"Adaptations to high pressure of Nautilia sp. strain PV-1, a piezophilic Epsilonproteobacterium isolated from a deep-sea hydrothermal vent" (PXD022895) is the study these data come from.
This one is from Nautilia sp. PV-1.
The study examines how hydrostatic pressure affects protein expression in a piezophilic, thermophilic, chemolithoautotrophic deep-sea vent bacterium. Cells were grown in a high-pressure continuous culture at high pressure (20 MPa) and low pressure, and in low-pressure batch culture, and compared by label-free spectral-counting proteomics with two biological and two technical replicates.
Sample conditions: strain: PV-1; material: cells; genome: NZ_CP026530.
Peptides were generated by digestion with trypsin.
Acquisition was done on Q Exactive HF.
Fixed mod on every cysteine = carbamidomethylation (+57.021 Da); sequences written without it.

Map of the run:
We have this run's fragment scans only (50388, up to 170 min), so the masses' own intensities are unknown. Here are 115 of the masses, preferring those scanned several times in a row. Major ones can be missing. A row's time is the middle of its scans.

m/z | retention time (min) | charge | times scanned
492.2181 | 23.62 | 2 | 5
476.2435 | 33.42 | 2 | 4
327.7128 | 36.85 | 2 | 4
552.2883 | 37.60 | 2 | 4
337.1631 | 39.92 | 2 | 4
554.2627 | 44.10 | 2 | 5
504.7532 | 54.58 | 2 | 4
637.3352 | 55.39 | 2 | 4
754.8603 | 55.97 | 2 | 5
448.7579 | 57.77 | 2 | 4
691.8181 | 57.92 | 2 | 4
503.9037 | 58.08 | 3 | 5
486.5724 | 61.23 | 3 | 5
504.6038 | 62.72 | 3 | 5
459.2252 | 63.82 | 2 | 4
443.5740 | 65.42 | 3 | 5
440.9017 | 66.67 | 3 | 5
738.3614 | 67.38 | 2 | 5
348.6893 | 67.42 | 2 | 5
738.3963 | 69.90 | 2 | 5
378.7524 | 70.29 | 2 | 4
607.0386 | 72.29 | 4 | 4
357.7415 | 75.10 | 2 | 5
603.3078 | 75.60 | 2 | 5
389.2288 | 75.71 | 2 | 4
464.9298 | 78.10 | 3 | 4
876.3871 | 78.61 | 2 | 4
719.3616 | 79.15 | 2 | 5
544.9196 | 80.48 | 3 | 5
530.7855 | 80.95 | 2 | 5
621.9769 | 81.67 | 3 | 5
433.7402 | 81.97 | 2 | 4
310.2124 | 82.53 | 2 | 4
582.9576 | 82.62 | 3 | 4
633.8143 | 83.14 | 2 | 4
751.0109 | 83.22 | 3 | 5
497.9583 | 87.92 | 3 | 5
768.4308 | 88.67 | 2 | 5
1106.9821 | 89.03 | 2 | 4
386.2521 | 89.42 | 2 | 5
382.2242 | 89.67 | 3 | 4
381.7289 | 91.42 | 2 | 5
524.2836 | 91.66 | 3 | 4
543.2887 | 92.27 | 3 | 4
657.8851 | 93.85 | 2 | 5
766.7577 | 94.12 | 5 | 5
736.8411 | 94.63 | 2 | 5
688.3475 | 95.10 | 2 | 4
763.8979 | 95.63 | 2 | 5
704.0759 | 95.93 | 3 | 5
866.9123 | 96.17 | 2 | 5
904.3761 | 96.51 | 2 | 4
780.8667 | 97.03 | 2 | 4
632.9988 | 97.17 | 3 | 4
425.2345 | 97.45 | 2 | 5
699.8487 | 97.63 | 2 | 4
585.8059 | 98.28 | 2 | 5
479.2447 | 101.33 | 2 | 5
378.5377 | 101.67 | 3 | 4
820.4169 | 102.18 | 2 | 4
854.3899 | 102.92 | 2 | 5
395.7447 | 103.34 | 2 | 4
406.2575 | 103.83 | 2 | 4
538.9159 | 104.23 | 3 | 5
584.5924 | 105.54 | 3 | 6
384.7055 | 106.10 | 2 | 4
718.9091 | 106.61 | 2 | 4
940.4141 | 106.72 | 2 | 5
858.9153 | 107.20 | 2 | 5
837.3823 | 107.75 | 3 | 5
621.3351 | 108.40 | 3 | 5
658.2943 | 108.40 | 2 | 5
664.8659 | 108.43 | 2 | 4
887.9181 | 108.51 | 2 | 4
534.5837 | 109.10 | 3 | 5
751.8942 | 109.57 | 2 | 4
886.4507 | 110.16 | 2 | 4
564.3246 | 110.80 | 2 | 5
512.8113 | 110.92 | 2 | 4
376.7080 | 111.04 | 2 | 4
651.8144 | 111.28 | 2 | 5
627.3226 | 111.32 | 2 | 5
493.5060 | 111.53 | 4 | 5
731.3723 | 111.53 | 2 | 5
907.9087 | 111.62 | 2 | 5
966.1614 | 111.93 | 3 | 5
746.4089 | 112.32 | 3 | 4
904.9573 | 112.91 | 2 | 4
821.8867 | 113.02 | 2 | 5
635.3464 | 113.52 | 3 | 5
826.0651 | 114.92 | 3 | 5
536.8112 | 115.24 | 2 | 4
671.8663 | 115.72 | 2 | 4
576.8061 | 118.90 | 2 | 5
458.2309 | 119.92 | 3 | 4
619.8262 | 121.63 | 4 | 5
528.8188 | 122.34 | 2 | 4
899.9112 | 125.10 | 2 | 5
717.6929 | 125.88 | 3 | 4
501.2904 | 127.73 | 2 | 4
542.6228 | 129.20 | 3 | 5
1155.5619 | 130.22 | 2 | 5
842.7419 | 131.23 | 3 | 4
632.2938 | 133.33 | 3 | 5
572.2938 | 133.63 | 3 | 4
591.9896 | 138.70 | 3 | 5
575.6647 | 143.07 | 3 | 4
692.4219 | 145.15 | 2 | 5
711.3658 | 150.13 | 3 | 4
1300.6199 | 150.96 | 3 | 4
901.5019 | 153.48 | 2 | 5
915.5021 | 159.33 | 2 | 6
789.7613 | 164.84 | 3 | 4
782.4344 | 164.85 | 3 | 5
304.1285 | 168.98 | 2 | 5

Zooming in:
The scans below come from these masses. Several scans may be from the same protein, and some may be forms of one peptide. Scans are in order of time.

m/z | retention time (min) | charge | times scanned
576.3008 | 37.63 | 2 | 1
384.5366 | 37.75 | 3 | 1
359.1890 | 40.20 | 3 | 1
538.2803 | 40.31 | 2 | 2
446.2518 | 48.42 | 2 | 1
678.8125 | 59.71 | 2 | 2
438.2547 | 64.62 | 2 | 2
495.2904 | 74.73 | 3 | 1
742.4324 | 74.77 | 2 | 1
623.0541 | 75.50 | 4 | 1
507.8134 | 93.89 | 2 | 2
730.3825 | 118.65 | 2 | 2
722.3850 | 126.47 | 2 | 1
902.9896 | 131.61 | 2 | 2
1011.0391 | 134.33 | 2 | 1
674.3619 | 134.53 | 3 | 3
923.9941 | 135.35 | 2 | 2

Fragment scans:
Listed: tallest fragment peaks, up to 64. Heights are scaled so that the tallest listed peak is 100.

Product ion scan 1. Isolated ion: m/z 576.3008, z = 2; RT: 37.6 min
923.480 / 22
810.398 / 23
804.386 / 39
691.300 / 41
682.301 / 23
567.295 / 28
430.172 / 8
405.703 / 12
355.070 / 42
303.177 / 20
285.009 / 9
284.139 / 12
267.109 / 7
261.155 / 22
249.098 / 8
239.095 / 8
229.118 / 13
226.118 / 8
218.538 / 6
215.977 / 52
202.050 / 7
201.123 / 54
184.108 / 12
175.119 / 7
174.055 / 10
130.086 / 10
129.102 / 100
Suggested sequence: EVLKEYENK [confident]
Explained peaks: y2 at 261.155 | y5 at 682.301 | y6 at 810.398 | y6²⁺ at 405.703 | y7 at 923.480 | b2 at 229.118 | y1-H2O at 129.102 | y1-NH3 at 130.086 | a2 at 201.123 | parent-H2O²⁺ at 567.295

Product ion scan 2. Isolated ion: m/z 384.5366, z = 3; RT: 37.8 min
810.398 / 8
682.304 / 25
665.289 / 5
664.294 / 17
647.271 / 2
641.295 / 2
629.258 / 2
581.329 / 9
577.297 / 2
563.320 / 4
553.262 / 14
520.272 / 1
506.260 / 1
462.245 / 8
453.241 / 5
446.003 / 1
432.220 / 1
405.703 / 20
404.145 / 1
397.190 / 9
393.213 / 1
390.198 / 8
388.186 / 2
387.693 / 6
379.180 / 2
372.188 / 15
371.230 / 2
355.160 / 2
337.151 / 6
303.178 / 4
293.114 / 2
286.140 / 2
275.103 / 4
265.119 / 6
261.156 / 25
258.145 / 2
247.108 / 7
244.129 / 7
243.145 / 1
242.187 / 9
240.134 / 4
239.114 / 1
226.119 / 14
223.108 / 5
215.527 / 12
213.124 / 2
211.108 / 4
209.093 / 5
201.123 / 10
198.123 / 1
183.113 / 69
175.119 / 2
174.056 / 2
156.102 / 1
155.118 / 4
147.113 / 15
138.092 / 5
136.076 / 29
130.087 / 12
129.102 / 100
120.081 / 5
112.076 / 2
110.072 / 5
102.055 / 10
Same neutral mass as scan 1, in a different charge state and at about the same time. The peaks in common include that scan's y2, y5, y6 and y6²⁺.
Suggested sequence: EVLKEYENK [confident]
Explained peaks: y1 at 147.113 | y2 at 261.156 | y3 at 390.198 | y4 at 553.262 | y5 at 682.304 | y6 at 810.398 | y6²⁺ at 405.703 | y7²⁺ at 462.245 | y1-H2O at 129.102 | y1-NH3 at 130.087 | y2-H2O at 243.145 | y2-NH3 at 244.129 | y3-H2O at 372.188 | y5-H2O at 664.294 | y6-NH3²⁺ at 397.190 | y7-H2O²⁺ at 453.241 | b2-H2O at 211.108 | b5-H2O at 581.329 | a1 at 102.055 | a2 at 201.123 | internal KE-H2O at 240.134 | internal LK at 242.187 | internal KE at 258.145 | internal EY-CO at 265.119 | internal EY-H2O at 275.103 | internal EY at 293.114 | internal LKE at 371.230 | imm(Y) at 136.076

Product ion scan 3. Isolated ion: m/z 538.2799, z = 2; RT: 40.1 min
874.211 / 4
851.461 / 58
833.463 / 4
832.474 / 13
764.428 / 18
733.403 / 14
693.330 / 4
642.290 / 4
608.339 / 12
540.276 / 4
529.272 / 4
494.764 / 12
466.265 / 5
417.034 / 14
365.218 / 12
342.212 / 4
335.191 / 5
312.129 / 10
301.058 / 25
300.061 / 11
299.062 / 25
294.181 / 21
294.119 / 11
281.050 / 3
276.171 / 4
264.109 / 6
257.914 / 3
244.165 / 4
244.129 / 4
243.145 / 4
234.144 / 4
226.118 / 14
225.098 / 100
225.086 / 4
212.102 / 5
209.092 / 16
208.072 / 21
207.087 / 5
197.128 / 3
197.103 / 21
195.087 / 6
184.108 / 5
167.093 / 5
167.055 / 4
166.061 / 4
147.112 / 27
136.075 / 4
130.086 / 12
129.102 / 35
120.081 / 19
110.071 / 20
Suggested sequence: SHSGVAATAFK [confident]
Explained peaks: y1 at 147.112 | y2 at 294.181 | y3 at 365.218 | y4 at 466.265 | y6 at 608.339 | y8 at 764.428 | y9 at 851.461 | y10²⁺ at 494.764 | b2 at 225.098 | b3 at 312.129 | y1-H2O at 129.102 | y1-NH3 at 130.086 | y2-H2O at 276.171 | b2-H2O at 207.087 | b3-H2O at 294.119 | b8-H2O at 693.330 | a2 at 197.103 | parent-H2O²⁺ at 529.272 | internal SGV-H2O at 226.118 | internal SGV at 244.129 | imm(H) at 110.071 | imm(F) at 120.081

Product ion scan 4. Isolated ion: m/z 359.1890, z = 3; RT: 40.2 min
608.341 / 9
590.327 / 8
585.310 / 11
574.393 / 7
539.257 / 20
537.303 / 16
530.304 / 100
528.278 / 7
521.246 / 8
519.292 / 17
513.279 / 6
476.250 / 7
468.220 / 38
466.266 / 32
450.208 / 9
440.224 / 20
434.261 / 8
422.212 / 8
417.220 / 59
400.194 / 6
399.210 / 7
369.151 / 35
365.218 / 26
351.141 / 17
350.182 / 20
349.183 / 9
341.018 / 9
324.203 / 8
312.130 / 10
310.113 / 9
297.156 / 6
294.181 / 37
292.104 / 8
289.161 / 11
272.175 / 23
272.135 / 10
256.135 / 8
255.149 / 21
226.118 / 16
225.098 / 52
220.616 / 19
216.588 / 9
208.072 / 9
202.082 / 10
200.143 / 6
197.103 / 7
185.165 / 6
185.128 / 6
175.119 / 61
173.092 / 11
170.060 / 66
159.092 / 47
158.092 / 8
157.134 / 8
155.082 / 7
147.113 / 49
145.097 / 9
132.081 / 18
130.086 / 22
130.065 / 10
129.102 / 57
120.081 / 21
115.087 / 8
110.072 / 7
The same neutral mass as scan 3, at another charge and at about the same time. Shared peaks include that scan's b2, b3, y1, y2, y3, y4 and y6.
Suggested sequence: SHSGVAATAFK [confident]
Explained peaks: y1 at 147.113 | y2 at 294.181 | y3 at 365.218 | y4 at 466.266 | y5 at 537.303 | y6 at 608.341 | b2 at 225.098 | b3 at 312.130 | b4 at 369.151 | b5 at 468.220 | b6 at 539.257 | y1-H2O at 129.102 | y1-NH3 at 130.086 | y5-H2O at 519.292 | y6-H2O at 590.327 | b4-H2O at 351.141 | b5-H2O at 450.208 | b6-H2O at 521.246 | a2 at 197.103 | a5 at 440.224 | imm(H) at 110.072 | imm(F) at 120.081

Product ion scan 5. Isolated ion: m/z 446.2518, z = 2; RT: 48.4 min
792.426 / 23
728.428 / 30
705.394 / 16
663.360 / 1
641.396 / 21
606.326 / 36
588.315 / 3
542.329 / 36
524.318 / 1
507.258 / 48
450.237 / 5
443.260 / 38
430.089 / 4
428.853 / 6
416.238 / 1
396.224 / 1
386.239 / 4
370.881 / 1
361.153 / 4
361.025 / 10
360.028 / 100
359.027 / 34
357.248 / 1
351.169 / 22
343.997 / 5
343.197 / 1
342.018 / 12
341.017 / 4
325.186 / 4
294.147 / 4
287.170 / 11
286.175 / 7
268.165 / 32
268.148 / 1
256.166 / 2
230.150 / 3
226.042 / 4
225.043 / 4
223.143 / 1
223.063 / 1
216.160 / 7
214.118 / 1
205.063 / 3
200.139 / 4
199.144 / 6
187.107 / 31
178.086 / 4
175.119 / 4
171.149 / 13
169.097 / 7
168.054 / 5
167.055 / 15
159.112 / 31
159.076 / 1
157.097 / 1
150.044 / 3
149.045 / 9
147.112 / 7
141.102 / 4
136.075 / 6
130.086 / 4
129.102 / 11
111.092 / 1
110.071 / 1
Suggested sequence: VSVVGVGM[Oxidation]K [confident]
Explained peaks: y1 at 147.112 | y2 at 294.147 | y3 at 351.169 | y4 at 450.237 | y5 at 507.258 | y6 at 606.326 | y7 at 705.394 | y8 at 792.426 | b2 at 187.107 | b3 at 286.175 | y1-H2O at 129.102 | y1-NH3 at 130.086 | y2-CH4SO at 230.150 | y3-CH4SO at 287.170 | y4-CH4SO at 386.239 | y5-CH4SO at 443.260 | y6-CH4SO at 542.329 | y7-CH4SO at 641.396 | y8-CH4SO at 728.428 | b2-H2O at 169.097 | b3-H2O at 268.165 | a2 at 159.112 | internal GVG at 214.118 | internal VVG at 256.166 | internal SVVG at 343.197 | internal GVGM[Oxidation] at 361.153

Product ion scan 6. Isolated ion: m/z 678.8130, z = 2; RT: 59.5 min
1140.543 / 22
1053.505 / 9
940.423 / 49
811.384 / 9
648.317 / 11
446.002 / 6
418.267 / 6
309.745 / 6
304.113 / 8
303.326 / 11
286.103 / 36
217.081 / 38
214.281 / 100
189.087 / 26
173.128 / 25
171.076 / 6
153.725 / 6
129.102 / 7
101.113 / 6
Suggested sequence: SESIEYDDSIAK [confident]
Explained peaks: y4 at 418.267 | y6 at 648.317 | y7 at 811.384 | y8 at 940.423 | y9 at 1053.505 | y10 at 1140.543 | b2 at 217.081 | b3 at 304.113 | y1-H2O at 129.102 | b3-H2O at 286.103 | a2 at 189.087

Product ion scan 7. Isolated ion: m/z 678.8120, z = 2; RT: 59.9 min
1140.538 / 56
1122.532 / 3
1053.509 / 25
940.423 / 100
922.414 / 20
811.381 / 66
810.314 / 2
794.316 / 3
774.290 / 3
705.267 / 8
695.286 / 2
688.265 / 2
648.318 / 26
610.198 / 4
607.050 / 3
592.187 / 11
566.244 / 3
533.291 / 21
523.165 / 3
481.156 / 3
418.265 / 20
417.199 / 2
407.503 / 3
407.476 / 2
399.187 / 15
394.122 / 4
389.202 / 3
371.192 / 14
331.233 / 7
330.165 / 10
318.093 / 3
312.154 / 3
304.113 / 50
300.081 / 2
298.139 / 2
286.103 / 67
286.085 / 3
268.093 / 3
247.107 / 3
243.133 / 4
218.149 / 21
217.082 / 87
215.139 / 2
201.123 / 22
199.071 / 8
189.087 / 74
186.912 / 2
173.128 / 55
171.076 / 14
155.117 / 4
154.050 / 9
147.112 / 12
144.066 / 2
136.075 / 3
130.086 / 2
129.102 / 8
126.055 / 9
The same precursor as scan 6 and at about the same time. Recurring here: that scan's b2, b3, y4, y6, y7, y8, y9 and y10.
Suggested sequence: SESIEYDDSIAK [confident]
Explained peaks: y1 at 147.112 | y2 at 218.149 | y3 at 331.233 | y4 at 418.265 | y5 at 533.291 | y6 at 648.318 | y7 at 811.381 | y8 at 940.423 | y9 at 1053.509 | y10 at 1140.538 | b2 at 217.082 | b3 at 304.113 | b4 at 417.199 | y1-H2O at 129.102 | y1-NH3 at 130.086 | y2-NH3 at 201.123 | y8-H2O at 922.414 | y10-H2O at 1122.532 | b2-H2O at 199.071 | b3-H2O at 286.103 | b4-H2O at 399.187 | a2 at 189.087 | a4 at 389.202 | internal IE-CO at 215.139 | internal IE at 243.133 | internal DDS-H2O at 300.081 | internal ESI-H2O at 312.154 | internal DDS at 318.093 | internal ESI at 330.165 | internal YDD at 394.122 | internal YDDS at 481.156 | internal EYDD at 523.165 | imm(Y) at 136.075

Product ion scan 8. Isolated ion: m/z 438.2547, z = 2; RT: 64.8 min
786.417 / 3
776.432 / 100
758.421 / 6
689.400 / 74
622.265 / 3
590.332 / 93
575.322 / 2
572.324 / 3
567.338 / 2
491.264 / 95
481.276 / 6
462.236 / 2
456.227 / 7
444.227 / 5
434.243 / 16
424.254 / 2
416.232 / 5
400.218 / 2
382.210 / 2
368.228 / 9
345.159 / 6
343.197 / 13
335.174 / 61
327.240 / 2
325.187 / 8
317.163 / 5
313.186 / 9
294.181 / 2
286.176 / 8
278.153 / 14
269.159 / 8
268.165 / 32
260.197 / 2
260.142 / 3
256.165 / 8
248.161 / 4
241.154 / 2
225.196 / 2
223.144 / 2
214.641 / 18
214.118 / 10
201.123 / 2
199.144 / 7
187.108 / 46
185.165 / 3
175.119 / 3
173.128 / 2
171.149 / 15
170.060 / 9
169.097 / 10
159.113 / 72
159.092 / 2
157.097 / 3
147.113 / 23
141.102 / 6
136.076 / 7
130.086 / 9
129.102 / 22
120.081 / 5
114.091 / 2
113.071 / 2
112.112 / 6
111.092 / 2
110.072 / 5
Against scan 5, this peptide measures about 15.99 Da lighter. Shared peaks include that scan's b2, b3 and y1. Shifted by that mass: that scan's y2 to 278.153, y3 to 335.174, y4 to 434.243, y5 to 491.264, y6 to 590.332.
Suggested sequence: VSVVGVGMK [confident]
Explained peaks: y1 at 147.113 | y2 at 278.153 | y3 at 335.174 | y4 at 434.243 | y5 at 491.264 | y6 at 590.332 | y7 at 689.400 | y8 at 776.432 | b2 at 187.108 | b3 at 286.176 | y1-H2O at 129.102 | y1-NH3 at 130.086 | y2-H2O at 260.142 | y3-H2O at 317.163 | y4-H2O at 416.232 | y8-H2O at 758.421 | b2-H2O at 169.097 | b3-H2O at 268.165 | b5-H2O at 424.254 | a2 at 159.113 | internal VG at 157.097 | internal VV-CO at 171.149 | internal VV at 199.144 | internal GVG at 214.118 | internal VVG at 256.165 | internal VGVG at 313.186 | internal SVVG at 343.197 | internal GVGM at 345.159

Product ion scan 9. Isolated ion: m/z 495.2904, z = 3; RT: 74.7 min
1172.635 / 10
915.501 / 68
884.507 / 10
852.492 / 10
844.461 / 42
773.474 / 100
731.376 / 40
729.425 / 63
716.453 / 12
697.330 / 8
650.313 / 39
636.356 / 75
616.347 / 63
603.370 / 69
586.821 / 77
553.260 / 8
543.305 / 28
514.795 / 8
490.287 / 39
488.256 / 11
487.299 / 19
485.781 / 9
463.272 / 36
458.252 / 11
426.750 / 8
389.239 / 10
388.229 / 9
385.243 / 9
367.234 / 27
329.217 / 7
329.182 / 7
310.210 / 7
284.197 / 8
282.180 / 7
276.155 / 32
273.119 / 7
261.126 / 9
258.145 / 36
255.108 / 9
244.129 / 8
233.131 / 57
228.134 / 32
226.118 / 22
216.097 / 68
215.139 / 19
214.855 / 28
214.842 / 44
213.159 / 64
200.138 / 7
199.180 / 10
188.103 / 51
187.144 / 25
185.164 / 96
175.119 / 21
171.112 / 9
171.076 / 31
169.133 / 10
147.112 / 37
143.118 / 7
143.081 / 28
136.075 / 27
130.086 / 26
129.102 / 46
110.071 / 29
Suggested sequence: VLVSGIALDKNQAR [confident]
Explained peaks: y1 at 175.119 | y4 at 488.256 | y5 at 616.347 | y6 at 731.376 | y7 at 844.461 | y8 at 915.501 | y8²⁺ at 458.252 | y9²⁺ at 514.795 | y10²⁺ at 543.305 | y11 at 1172.635 | y11²⁺ at 586.821 | y12²⁺ at 636.356 | b2 at 213.159 | a2 at 185.164 | internal VSG-H2O at 226.118 | internal VSG at 244.129 | internal SGI at 258.145 | internal SGIA at 329.182

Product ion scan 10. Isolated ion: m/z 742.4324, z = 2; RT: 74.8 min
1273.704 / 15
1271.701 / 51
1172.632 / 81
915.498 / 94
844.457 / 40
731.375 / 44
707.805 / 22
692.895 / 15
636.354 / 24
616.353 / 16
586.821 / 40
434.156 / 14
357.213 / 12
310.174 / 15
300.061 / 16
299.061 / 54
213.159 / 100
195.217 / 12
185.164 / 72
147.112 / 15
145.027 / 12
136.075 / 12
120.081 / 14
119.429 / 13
The same neutral mass as scan 9, in a different charge state and at about the same time. Shared peaks include that scan's b2, y5, y6, y7, y8, y11, y11²⁺ and y12²⁺.
Suggested sequence: VLVSGIALDKNQAR [confident]
Explained peaks: y5 at 616.353 | y6 at 731.375 | y7 at 844.457 | y8 at 915.498 | y11 at 1172.632 | y11²⁺ at 586.821 | y12 at 1271.701 | y12²⁺ at 636.354 | y13²⁺ at 692.895 | b2 at 213.159 | a2 at 185.164 | internal LDK at 357.213

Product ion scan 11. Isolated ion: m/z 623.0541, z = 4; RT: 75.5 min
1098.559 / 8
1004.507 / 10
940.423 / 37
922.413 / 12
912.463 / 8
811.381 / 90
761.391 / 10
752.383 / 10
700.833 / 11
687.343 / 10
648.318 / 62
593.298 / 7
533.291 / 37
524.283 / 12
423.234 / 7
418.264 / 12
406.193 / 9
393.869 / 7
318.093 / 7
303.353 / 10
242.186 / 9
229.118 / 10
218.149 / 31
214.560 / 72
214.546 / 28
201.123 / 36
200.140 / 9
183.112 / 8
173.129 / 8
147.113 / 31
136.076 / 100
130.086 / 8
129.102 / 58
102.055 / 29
Against scan 6, this peptide measures about 1132.58 Da heavier. Shared peaks include that scan's y4, y6, y7 and y8.
Suggested sequence: EVLKEYENKSESIEYDDSIAK [probable]
Explained peaks: y1 at 147.113 | y2 at 218.149 | y4 at 418.264 | y5 at 533.291 | y6 at 648.318 | y7 at 811.381 | y7²⁺ at 406.193 | y8 at 940.423 | b2 at 229.118 | y1-H2O at 129.102 | y1-NH3 at 130.086 | y2-H2O at 200.140 | y8-H2O at 922.413 | a1 at 102.055 | a2 at 201.123 | internal LK at 242.186 | internal DDS at 318.093 | imm(Y) at 136.076

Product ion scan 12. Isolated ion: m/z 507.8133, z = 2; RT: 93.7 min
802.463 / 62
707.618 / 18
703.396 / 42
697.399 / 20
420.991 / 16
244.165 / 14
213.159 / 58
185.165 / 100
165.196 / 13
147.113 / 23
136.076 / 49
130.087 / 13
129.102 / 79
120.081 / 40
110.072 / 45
Compared with scan 9, this peptide measures about 469.24 Da lighter. Recurring here: scan 9's b2. Shifted by that mass: scan 9's y5 to 147.113 (y1 here), y11 to 703.396 (y7 here).
Suggested sequence: VLVSGIALDK [probable]
Explained peaks: y1 at 147.113 | y7 at 703.396 | y8 at 802.463 | b2 at 213.159 | y1-H2O at 129.102 | y1-NH3 at 130.087 | a2 at 185.165

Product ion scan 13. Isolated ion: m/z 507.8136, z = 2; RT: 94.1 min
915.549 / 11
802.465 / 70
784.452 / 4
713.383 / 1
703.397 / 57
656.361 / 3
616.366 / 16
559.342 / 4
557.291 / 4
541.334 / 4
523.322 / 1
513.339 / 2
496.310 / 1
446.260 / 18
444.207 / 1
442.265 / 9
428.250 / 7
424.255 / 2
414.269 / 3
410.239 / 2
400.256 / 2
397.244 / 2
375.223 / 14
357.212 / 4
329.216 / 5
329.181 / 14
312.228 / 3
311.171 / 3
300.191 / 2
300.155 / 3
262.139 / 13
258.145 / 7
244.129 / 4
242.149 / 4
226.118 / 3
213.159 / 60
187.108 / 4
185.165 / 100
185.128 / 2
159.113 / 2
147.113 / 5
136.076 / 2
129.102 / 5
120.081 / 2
Same precursor as scan 12 and at about the same time. The peaks in common include that scan's b2, y1, y7 and y8.
Suggested sequence: VLVSGIALDK [confident]
Explained peaks: y1 at 147.113 | y2 at 262.139 | y3 at 375.223 | y4 at 446.260 | y5 at 559.342 | y6 at 616.366 | y7 at 703.397 | y8 at 802.465 | y9 at 915.549 | b2 at 213.159 | b3 at 312.228 | y1-H2O at 129.102 | y2-H2O at 244.129 | y3-H2O at 357.212 | y4-H2O at 428.250 | y5-H2O at 541.334 | y8-H2O at 784.452 | a2 at 185.165 | internal VS-CO at 159.113 | internal IA at 185.128 | internal VS at 187.108 | internal GIA at 242.149 | internal SGI at 258.145 | internal ALD at 300.155 | internal LVS at 300.191 | internal SGIA at 329.181

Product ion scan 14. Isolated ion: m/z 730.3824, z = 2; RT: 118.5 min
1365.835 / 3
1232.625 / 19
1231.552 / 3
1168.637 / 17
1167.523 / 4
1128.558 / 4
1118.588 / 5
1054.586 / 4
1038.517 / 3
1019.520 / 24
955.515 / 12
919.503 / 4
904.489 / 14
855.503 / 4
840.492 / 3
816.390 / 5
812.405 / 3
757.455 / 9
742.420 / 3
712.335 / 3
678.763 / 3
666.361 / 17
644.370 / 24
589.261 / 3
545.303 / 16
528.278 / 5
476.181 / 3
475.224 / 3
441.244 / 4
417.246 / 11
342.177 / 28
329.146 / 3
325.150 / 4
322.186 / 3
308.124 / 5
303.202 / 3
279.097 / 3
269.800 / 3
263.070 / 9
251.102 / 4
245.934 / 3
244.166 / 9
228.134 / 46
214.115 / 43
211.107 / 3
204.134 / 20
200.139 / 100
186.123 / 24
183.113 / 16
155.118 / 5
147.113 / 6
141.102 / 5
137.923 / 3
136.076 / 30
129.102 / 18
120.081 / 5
Suggested sequence: NINVDM[Oxidation]IVQNVGK [confident]
Explained peaks: y1 at 147.113 | y2 at 204.134 | y3 at 303.202 | y4 at 417.246 | y5 at 545.303 | y6 at 644.370 | y7 at 757.455 | y8 at 904.489 | y9 at 1019.520 | y10 at 1118.588 | y11 at 1232.625 | b2 at 228.134 | b3 at 342.177 | b4 at 441.244 | b7 at 816.390 | y1-H2O at 129.102 | y2-H2O at 186.123 | y5-NH3 at 528.278 | y8-CH4SO at 840.492 | y9-CH4SO at 955.515 | y10-CH4SO at 1054.586 | y11-CH4SO at 1168.637 | b2-NH3 at 211.107 | b3-NH3 at 325.150 | a2 at 200.139 | internal DM[Oxidation] at 263.070 | internal NVD at 329.146 | internal VDM[Oxidation]I at 475.224 | internal NVDM[Oxidation] at 476.181

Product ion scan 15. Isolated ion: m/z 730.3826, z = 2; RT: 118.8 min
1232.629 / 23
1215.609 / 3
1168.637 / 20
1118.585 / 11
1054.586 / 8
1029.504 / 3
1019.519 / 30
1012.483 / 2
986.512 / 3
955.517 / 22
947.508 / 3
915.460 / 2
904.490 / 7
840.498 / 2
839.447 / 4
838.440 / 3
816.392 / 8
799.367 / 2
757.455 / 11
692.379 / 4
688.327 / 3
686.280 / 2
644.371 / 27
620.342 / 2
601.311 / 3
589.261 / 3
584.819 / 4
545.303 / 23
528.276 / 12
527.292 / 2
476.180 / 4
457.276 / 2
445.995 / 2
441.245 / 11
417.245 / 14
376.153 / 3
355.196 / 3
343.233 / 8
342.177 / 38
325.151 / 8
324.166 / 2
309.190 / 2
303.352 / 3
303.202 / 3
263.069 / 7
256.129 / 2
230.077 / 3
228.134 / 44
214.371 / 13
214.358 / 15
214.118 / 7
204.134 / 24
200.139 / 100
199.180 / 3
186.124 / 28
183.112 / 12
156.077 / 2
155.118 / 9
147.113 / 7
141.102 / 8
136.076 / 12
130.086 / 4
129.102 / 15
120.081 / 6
The same precursor as scan 14 and at about the same time. Recurring here: scan 14's y4, y5, y6, y7, y8, y9, y10 and y11.
Suggested sequence: NINVDM[Oxidation]IVQNVGK [confident]
Explained peaks: y1 at 147.113 | y2 at 204.134 | y3 at 303.202 | y4 at 417.245 | y5 at 545.303 | y6 at 644.371 | y7 at 757.455 | y8 at 904.490 | y9 at 1019.519 | y10 at 1118.585 | y11 at 1232.629 | b2 at 228.134 | b3 at 342.177 | b4 at 441.245 | b7 at 816.392 | b8 at 915.460 | y1-H2O at 129.102 | y1-NH3 at 130.086 | y2-H2O at 186.124 | y5-NH3 at 528.276 | y8-CH4SO at 840.498 | y9-CH4SO at 955.517 | y10-CH4SO at 1054.586 | y11-CH4SO at 1168.637 | y11-NH3 at 1215.609 | b3-H2O at 324.166 | b3-NH3 at 325.151 | b6-NH3 at 686.280 | b7-NH3 at 799.367 | a2 at 200.139 | internal NV at 214.118 | internal DM[Oxidation] at 263.069 | internal DM[Oxidation]I at 376.153 | internal NVDM[Oxidation] at 476.180

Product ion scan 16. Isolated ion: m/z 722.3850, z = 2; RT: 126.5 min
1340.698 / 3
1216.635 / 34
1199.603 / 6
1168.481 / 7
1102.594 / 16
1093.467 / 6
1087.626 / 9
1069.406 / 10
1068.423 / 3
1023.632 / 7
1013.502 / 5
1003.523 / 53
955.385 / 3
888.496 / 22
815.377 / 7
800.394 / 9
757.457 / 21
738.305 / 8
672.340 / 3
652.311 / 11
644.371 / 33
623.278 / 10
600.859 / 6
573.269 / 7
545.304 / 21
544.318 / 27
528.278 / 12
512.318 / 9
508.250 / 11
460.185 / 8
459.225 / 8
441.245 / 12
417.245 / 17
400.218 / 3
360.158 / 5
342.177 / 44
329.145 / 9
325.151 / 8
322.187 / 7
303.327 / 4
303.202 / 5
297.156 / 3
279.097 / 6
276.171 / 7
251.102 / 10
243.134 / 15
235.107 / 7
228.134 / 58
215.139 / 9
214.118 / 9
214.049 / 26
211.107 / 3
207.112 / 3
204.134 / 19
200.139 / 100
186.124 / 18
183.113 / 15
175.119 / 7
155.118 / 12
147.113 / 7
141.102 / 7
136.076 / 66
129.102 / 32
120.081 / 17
Relative to scan 14, the neutral mass is about 15.99 Da lighter. Shared peaks include scan 14's b4, y1, y2, y3, y4, y5, y6 and y7. Moved by the same mass: that scan's b7 to 800.394, y8 to 888.496, y9 to 1003.523, y10 to 1102.594, y11 to 1216.635.
Suggested sequence: NINVDMIVQNVGK [confident]
Explained peaks: y1 at 147.113 | y2 at 204.134 | y3 at 303.202 | y4 at 417.245 | y5 at 545.304 | y6 at 644.371 | y7 at 757.457 | y8 at 888.496 | y9 at 1003.523 | y10 at 1102.594 | y11 at 1216.635 | b2 at 228.134 | b3 at 342.177 | b4 at 441.245 | b7 at 800.394 | y1-H2O at 129.102 | y2-H2O at 186.124 | y4-NH3 at 400.218 | y5-NH3 at 528.278 | y11-NH3 at 1199.603 | b2-NH3 at 211.107 | b3-NH3 at 325.151 | a2 at 200.139 | internal NV at 214.118 | internal NVD at 329.145 | internal DMI at 360.158 | internal VDMI at 459.225 | internal NVDM at 460.185

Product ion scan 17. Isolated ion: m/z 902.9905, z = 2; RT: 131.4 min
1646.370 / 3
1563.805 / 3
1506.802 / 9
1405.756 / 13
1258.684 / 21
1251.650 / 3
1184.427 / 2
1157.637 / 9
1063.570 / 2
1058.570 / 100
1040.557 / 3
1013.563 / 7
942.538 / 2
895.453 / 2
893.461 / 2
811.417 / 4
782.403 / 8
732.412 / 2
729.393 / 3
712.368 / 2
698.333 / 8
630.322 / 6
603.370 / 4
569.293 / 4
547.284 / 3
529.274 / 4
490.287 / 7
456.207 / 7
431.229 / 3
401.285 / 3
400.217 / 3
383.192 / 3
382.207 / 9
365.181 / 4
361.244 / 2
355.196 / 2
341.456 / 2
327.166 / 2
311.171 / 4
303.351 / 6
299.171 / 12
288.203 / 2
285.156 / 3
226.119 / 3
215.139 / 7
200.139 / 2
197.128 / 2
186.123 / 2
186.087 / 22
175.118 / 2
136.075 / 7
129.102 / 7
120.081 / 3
Suggested sequence: ANLTFTVPQTELELTK [confident]
Explained peaks: y3 at 361.244 | y4 at 490.287 | y5 at 603.370 | y6 at 732.412 | y9 at 1058.570 | y10 at 1157.637 | y11 at 1258.684 | y12 at 1405.756 | y13 at 1506.802 | b2 at 186.087 | b3 at 299.171 | b4 at 400.217 | b5 at 547.284 | y1-H2O at 129.102 | y9-H2O at 1040.557 | b4-H2O at 382.207 | b4-NH3 at 383.192 | b5-H2O at 529.274 | b6-H2O at 630.322 | b7-H2O at 729.393 | internal VP at 197.128 | internal LT at 215.139 | internal PQ at 226.119 | internal PQT at 327.166 | internal PQTE at 456.207 | internal PQTEL at 569.293 | internal PQTELE at 698.333 | imm(F) at 120.081

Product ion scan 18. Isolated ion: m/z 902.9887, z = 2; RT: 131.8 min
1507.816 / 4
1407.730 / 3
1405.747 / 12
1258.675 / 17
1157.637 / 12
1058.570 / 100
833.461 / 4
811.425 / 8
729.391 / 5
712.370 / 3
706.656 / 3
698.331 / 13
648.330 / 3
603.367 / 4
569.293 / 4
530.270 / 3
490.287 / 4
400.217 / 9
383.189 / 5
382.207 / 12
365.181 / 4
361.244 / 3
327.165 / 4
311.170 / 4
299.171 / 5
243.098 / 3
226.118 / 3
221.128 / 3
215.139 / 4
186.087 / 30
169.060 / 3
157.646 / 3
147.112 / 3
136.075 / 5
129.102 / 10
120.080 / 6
Same precursor as scan 17 and at about the same time. Recurring here: that scan's b4, y3, y4, y5, y9, y10, y11 and y12.
Suggested sequence: ANLTFTVPQTELELTK [confident]
Explained peaks: y1 at 147.112 | y3 at 361.244 | y4 at 490.287 | y5 at 603.367 | y7 at 833.461 | y9 at 1058.570 | y10 at 1157.637 | y11 at 1258.675 | y12 at 1405.747 | b2 at 186.087 | b3 at 299.171 | b4 at 400.217 | b6 at 648.330 | y1-H2O at 129.102 | b2-NH3 at 169.060 | b4-H2O at 382.207 | b4-NH3 at 383.189 | b7-H2O at 729.391 | internal LT at 215.139 | internal PQ at 226.118 | internal PQT at 327.165 | internal PQTEL at 569.293 | internal PQTELE at 698.331 | imm(F) at 120.080

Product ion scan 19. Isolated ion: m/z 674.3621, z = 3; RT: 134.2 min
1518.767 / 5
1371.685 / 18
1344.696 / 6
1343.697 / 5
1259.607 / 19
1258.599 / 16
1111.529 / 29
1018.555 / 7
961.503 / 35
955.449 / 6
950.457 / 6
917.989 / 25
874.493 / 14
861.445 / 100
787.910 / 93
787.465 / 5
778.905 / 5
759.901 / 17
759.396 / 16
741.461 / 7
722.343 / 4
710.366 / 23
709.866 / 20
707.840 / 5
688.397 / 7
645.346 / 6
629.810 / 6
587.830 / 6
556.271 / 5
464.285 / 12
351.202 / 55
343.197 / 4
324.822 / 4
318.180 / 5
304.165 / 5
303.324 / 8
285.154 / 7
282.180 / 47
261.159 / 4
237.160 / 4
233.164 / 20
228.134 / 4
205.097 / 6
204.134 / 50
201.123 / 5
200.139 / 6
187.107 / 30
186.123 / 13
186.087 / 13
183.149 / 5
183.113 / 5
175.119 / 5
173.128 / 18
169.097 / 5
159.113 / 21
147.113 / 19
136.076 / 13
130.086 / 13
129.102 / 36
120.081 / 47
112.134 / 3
Suggested sequence: VSIFGVEDRPGISAEIFGK [confident]
Explained peaks: y1 at 147.113 | y2 at 204.134 | y3 at 351.202 | y4 at 464.285 | y10 at 1018.555 | y11²⁺ at 587.830 | y12²⁺ at 645.346 | y13²⁺ at 709.866 | y14²⁺ at 759.396 | y15²⁺ at 787.910 | y16²⁺ at 861.445 | y17²⁺ at 917.989 | y18²⁺ at 961.503 | b2 at 187.107 | y1-H2O at 129.102 | y1-NH3 at 130.086 | y2-H2O at 186.123 | y15-H2O²⁺ at 778.905 | b2-H2O at 169.097 | b3-H2O at 282.180 | a2 at 159.113 | internal SI-CO at 173.128 | internal SI-H2O at 183.113 | internal SI at 201.123 | internal FG at 205.097 | internal IF-CO at 233.164 | internal IF at 261.159 | internal FGV at 304.165 | internal IFG at 318.180 | imm(F) at 120.081 | y13²⁺+i at 710.366 | y14²⁺+i at 759.901

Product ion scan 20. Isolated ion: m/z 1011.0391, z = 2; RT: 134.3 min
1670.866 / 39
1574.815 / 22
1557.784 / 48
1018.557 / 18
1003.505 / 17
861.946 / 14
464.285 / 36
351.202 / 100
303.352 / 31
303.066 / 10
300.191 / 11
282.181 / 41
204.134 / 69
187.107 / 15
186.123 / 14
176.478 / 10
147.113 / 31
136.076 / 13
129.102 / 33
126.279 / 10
Same neutral mass as scan 19, at another charge and at about the same time. Shared peaks include that scan's b2, y1, y2, y3, y4 and y10.
Suggested sequence: VSIFGVEDRPGISAEIFGK [probable]
Explained peaks: y1 at 147.113 | y2 at 204.134 | y3 at 351.202 | y4 at 464.285 | y10 at 1018.557 | y15 at 1574.815 | b2 at 187.107 | b3 at 300.191 | b15 at 1557.784 | b16 at 1670.866 | y1-H2O at 129.102 | y2-H2O at 186.123 | b3-H2O at 282.181

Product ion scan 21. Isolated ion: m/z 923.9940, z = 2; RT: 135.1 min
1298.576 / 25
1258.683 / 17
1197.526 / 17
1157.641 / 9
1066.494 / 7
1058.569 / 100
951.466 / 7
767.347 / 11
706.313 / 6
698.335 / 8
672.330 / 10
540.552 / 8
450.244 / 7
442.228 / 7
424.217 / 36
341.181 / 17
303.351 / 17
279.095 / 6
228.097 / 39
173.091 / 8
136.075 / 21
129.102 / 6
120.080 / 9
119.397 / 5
Suggested sequence: [Acetyl]-ANLTFTVPQTELELTK [possible]
Explained peaks: y9 at 1058.569 | y10 at 1157.641 | y11 at 1258.683 | b2 at 228.097 | b3 at 341.181 | b4 at 442.228 | y1-H2O at 129.102 | b4-H2O at 424.217 | b6-H2O at 672.330 | internal PQTELE at 698.335 | imm(F) at 120.080

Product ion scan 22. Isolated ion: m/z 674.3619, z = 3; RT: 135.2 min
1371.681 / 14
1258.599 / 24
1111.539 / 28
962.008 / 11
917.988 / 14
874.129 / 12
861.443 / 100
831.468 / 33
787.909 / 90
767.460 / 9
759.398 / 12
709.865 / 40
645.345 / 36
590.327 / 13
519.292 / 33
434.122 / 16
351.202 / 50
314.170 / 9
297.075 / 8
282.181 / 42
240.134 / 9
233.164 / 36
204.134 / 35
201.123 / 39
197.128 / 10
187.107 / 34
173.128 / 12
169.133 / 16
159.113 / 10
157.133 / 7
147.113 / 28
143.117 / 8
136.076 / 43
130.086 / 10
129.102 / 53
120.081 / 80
The same neutral mass as scan 20, at another charge. Recurring here: that scan's b2, y1, y2 and y3.
Suggested sequence: VSIFGVEDRPGISAEIFGK [confident]
Explained peaks: y1 at 147.113 | y2 at 204.134 | y3 at 351.202 | y12²⁺ at 645.345 | y13²⁺ at 709.865 | y14²⁺ at 759.398 | y15²⁺ at 787.909 | y16²⁺ at 861.443 | y17²⁺ at 917.988 | b2 at 187.107 | y1-H2O at 129.102 | y1-NH3 at 130.086 | b3-H2O at 282.181 | a2 at 159.113 | internal SI-CO at 173.128 | internal SI at 201.123 | internal AEI at 314.170 | imm(F) at 120.081

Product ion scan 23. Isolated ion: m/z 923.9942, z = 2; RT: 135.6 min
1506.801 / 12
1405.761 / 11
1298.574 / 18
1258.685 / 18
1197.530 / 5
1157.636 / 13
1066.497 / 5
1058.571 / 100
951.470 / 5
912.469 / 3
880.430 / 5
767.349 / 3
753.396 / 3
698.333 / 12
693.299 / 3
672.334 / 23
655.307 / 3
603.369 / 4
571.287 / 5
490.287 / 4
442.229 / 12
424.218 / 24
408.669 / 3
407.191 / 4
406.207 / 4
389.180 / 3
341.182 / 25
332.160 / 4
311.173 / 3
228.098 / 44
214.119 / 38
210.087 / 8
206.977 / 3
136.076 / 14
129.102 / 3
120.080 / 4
Compared with scan 17, the neutral mass is about 42.01 Da heavier. The peaks in common include scan 17's y4, y5, y9, y10, y11, y12 and y13. Shifted by that mass: that scan's b2 to 228.098, b3 to 341.182, b4 to 442.229.
Suggested sequence: [Acetyl]-ANLTFTVPQTELELTK [probable]
Explained peaks: y4 at 490.287 | y5 at 603.369 | y9 at 1058.571 | y10 at 1157.636 | y11 at 1258.685 | y12 at 1405.761 | y13 at 1506.801 | b2 at 228.098 | b3 at 341.182 | b4 at 442.229 | y1-H2O at 129.102 | b2-H2O at 210.087 | b4-H2O at 424.218 | b5-H2O at 571.287 | b6-H2O at 672.334 | internal PQTELE at 698.333 | imm(F) at 120.080

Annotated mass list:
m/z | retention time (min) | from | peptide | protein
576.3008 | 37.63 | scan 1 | EVLKEYENK | Aspartokinase (B9LAF0)
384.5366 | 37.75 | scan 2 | EVLKEYENK | Aspartokinase (B9LAF0)
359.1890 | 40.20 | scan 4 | SHSGVAATAFK | Aspartokinase (B9LAF0)
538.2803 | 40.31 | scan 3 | SHSGVAATAFK | Aspartokinase (B9LAF0)
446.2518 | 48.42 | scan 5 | VSVVGVGM[Oxidation]K | Aspartokinase (B9LAF0)
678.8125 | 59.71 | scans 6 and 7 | SESIEYDDSIAK | Aspartokinase (B9LAF0)
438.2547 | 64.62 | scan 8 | VSVVGVGMK | Aspartokinase (B9LAF0)
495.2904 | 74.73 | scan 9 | VLVSGIALDKNQAR | Aspartokinase (B9LAF0)
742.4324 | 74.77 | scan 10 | VLVSGIALDKNQAR | Aspartokinase (B9LAF0)
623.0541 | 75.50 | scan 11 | EVLKEYENKSESIEYDDSIAK | Aspartokinase (B9LAF0)
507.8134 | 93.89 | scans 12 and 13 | VLVSGIALDK | Aspartokinase (B9LAF0)
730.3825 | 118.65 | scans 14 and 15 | NINVDM[Oxidation]IVQNVGK | Aspartokinase (B9LAF0)
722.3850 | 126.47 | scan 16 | NINVDMIVQNVGK | Aspartokinase (B9LAF0)
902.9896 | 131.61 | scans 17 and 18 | ANLTFTVPQTELELTK | Aspartokinase (B9LAF0)
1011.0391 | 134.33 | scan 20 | VSIFGVEDRPGISAEIFGK | Aspartokinase (B9LAF0)
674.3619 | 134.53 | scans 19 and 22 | VSIFGVEDRPGISAEIFGK | Aspartokinase (B9LAF0)
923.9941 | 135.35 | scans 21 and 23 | [Acetyl]-ANLTFTVPQTELELTK | Aspartokinase (B9LAF0)

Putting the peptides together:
- Scans 1, 2, 3, 4, 5, 6, 7, 8, 9, 10, 11, 12, 13, 14, 15, 16, 17, 18, 19, 20, 22 and 23: 10 peptides of Aspartokinase (NAMH_1214, B9LAF0, Nautilia profundicola). These scans cover residues 250-282, 287-299 and 303-359 of its 402 residues. Scan 21 may belong here too.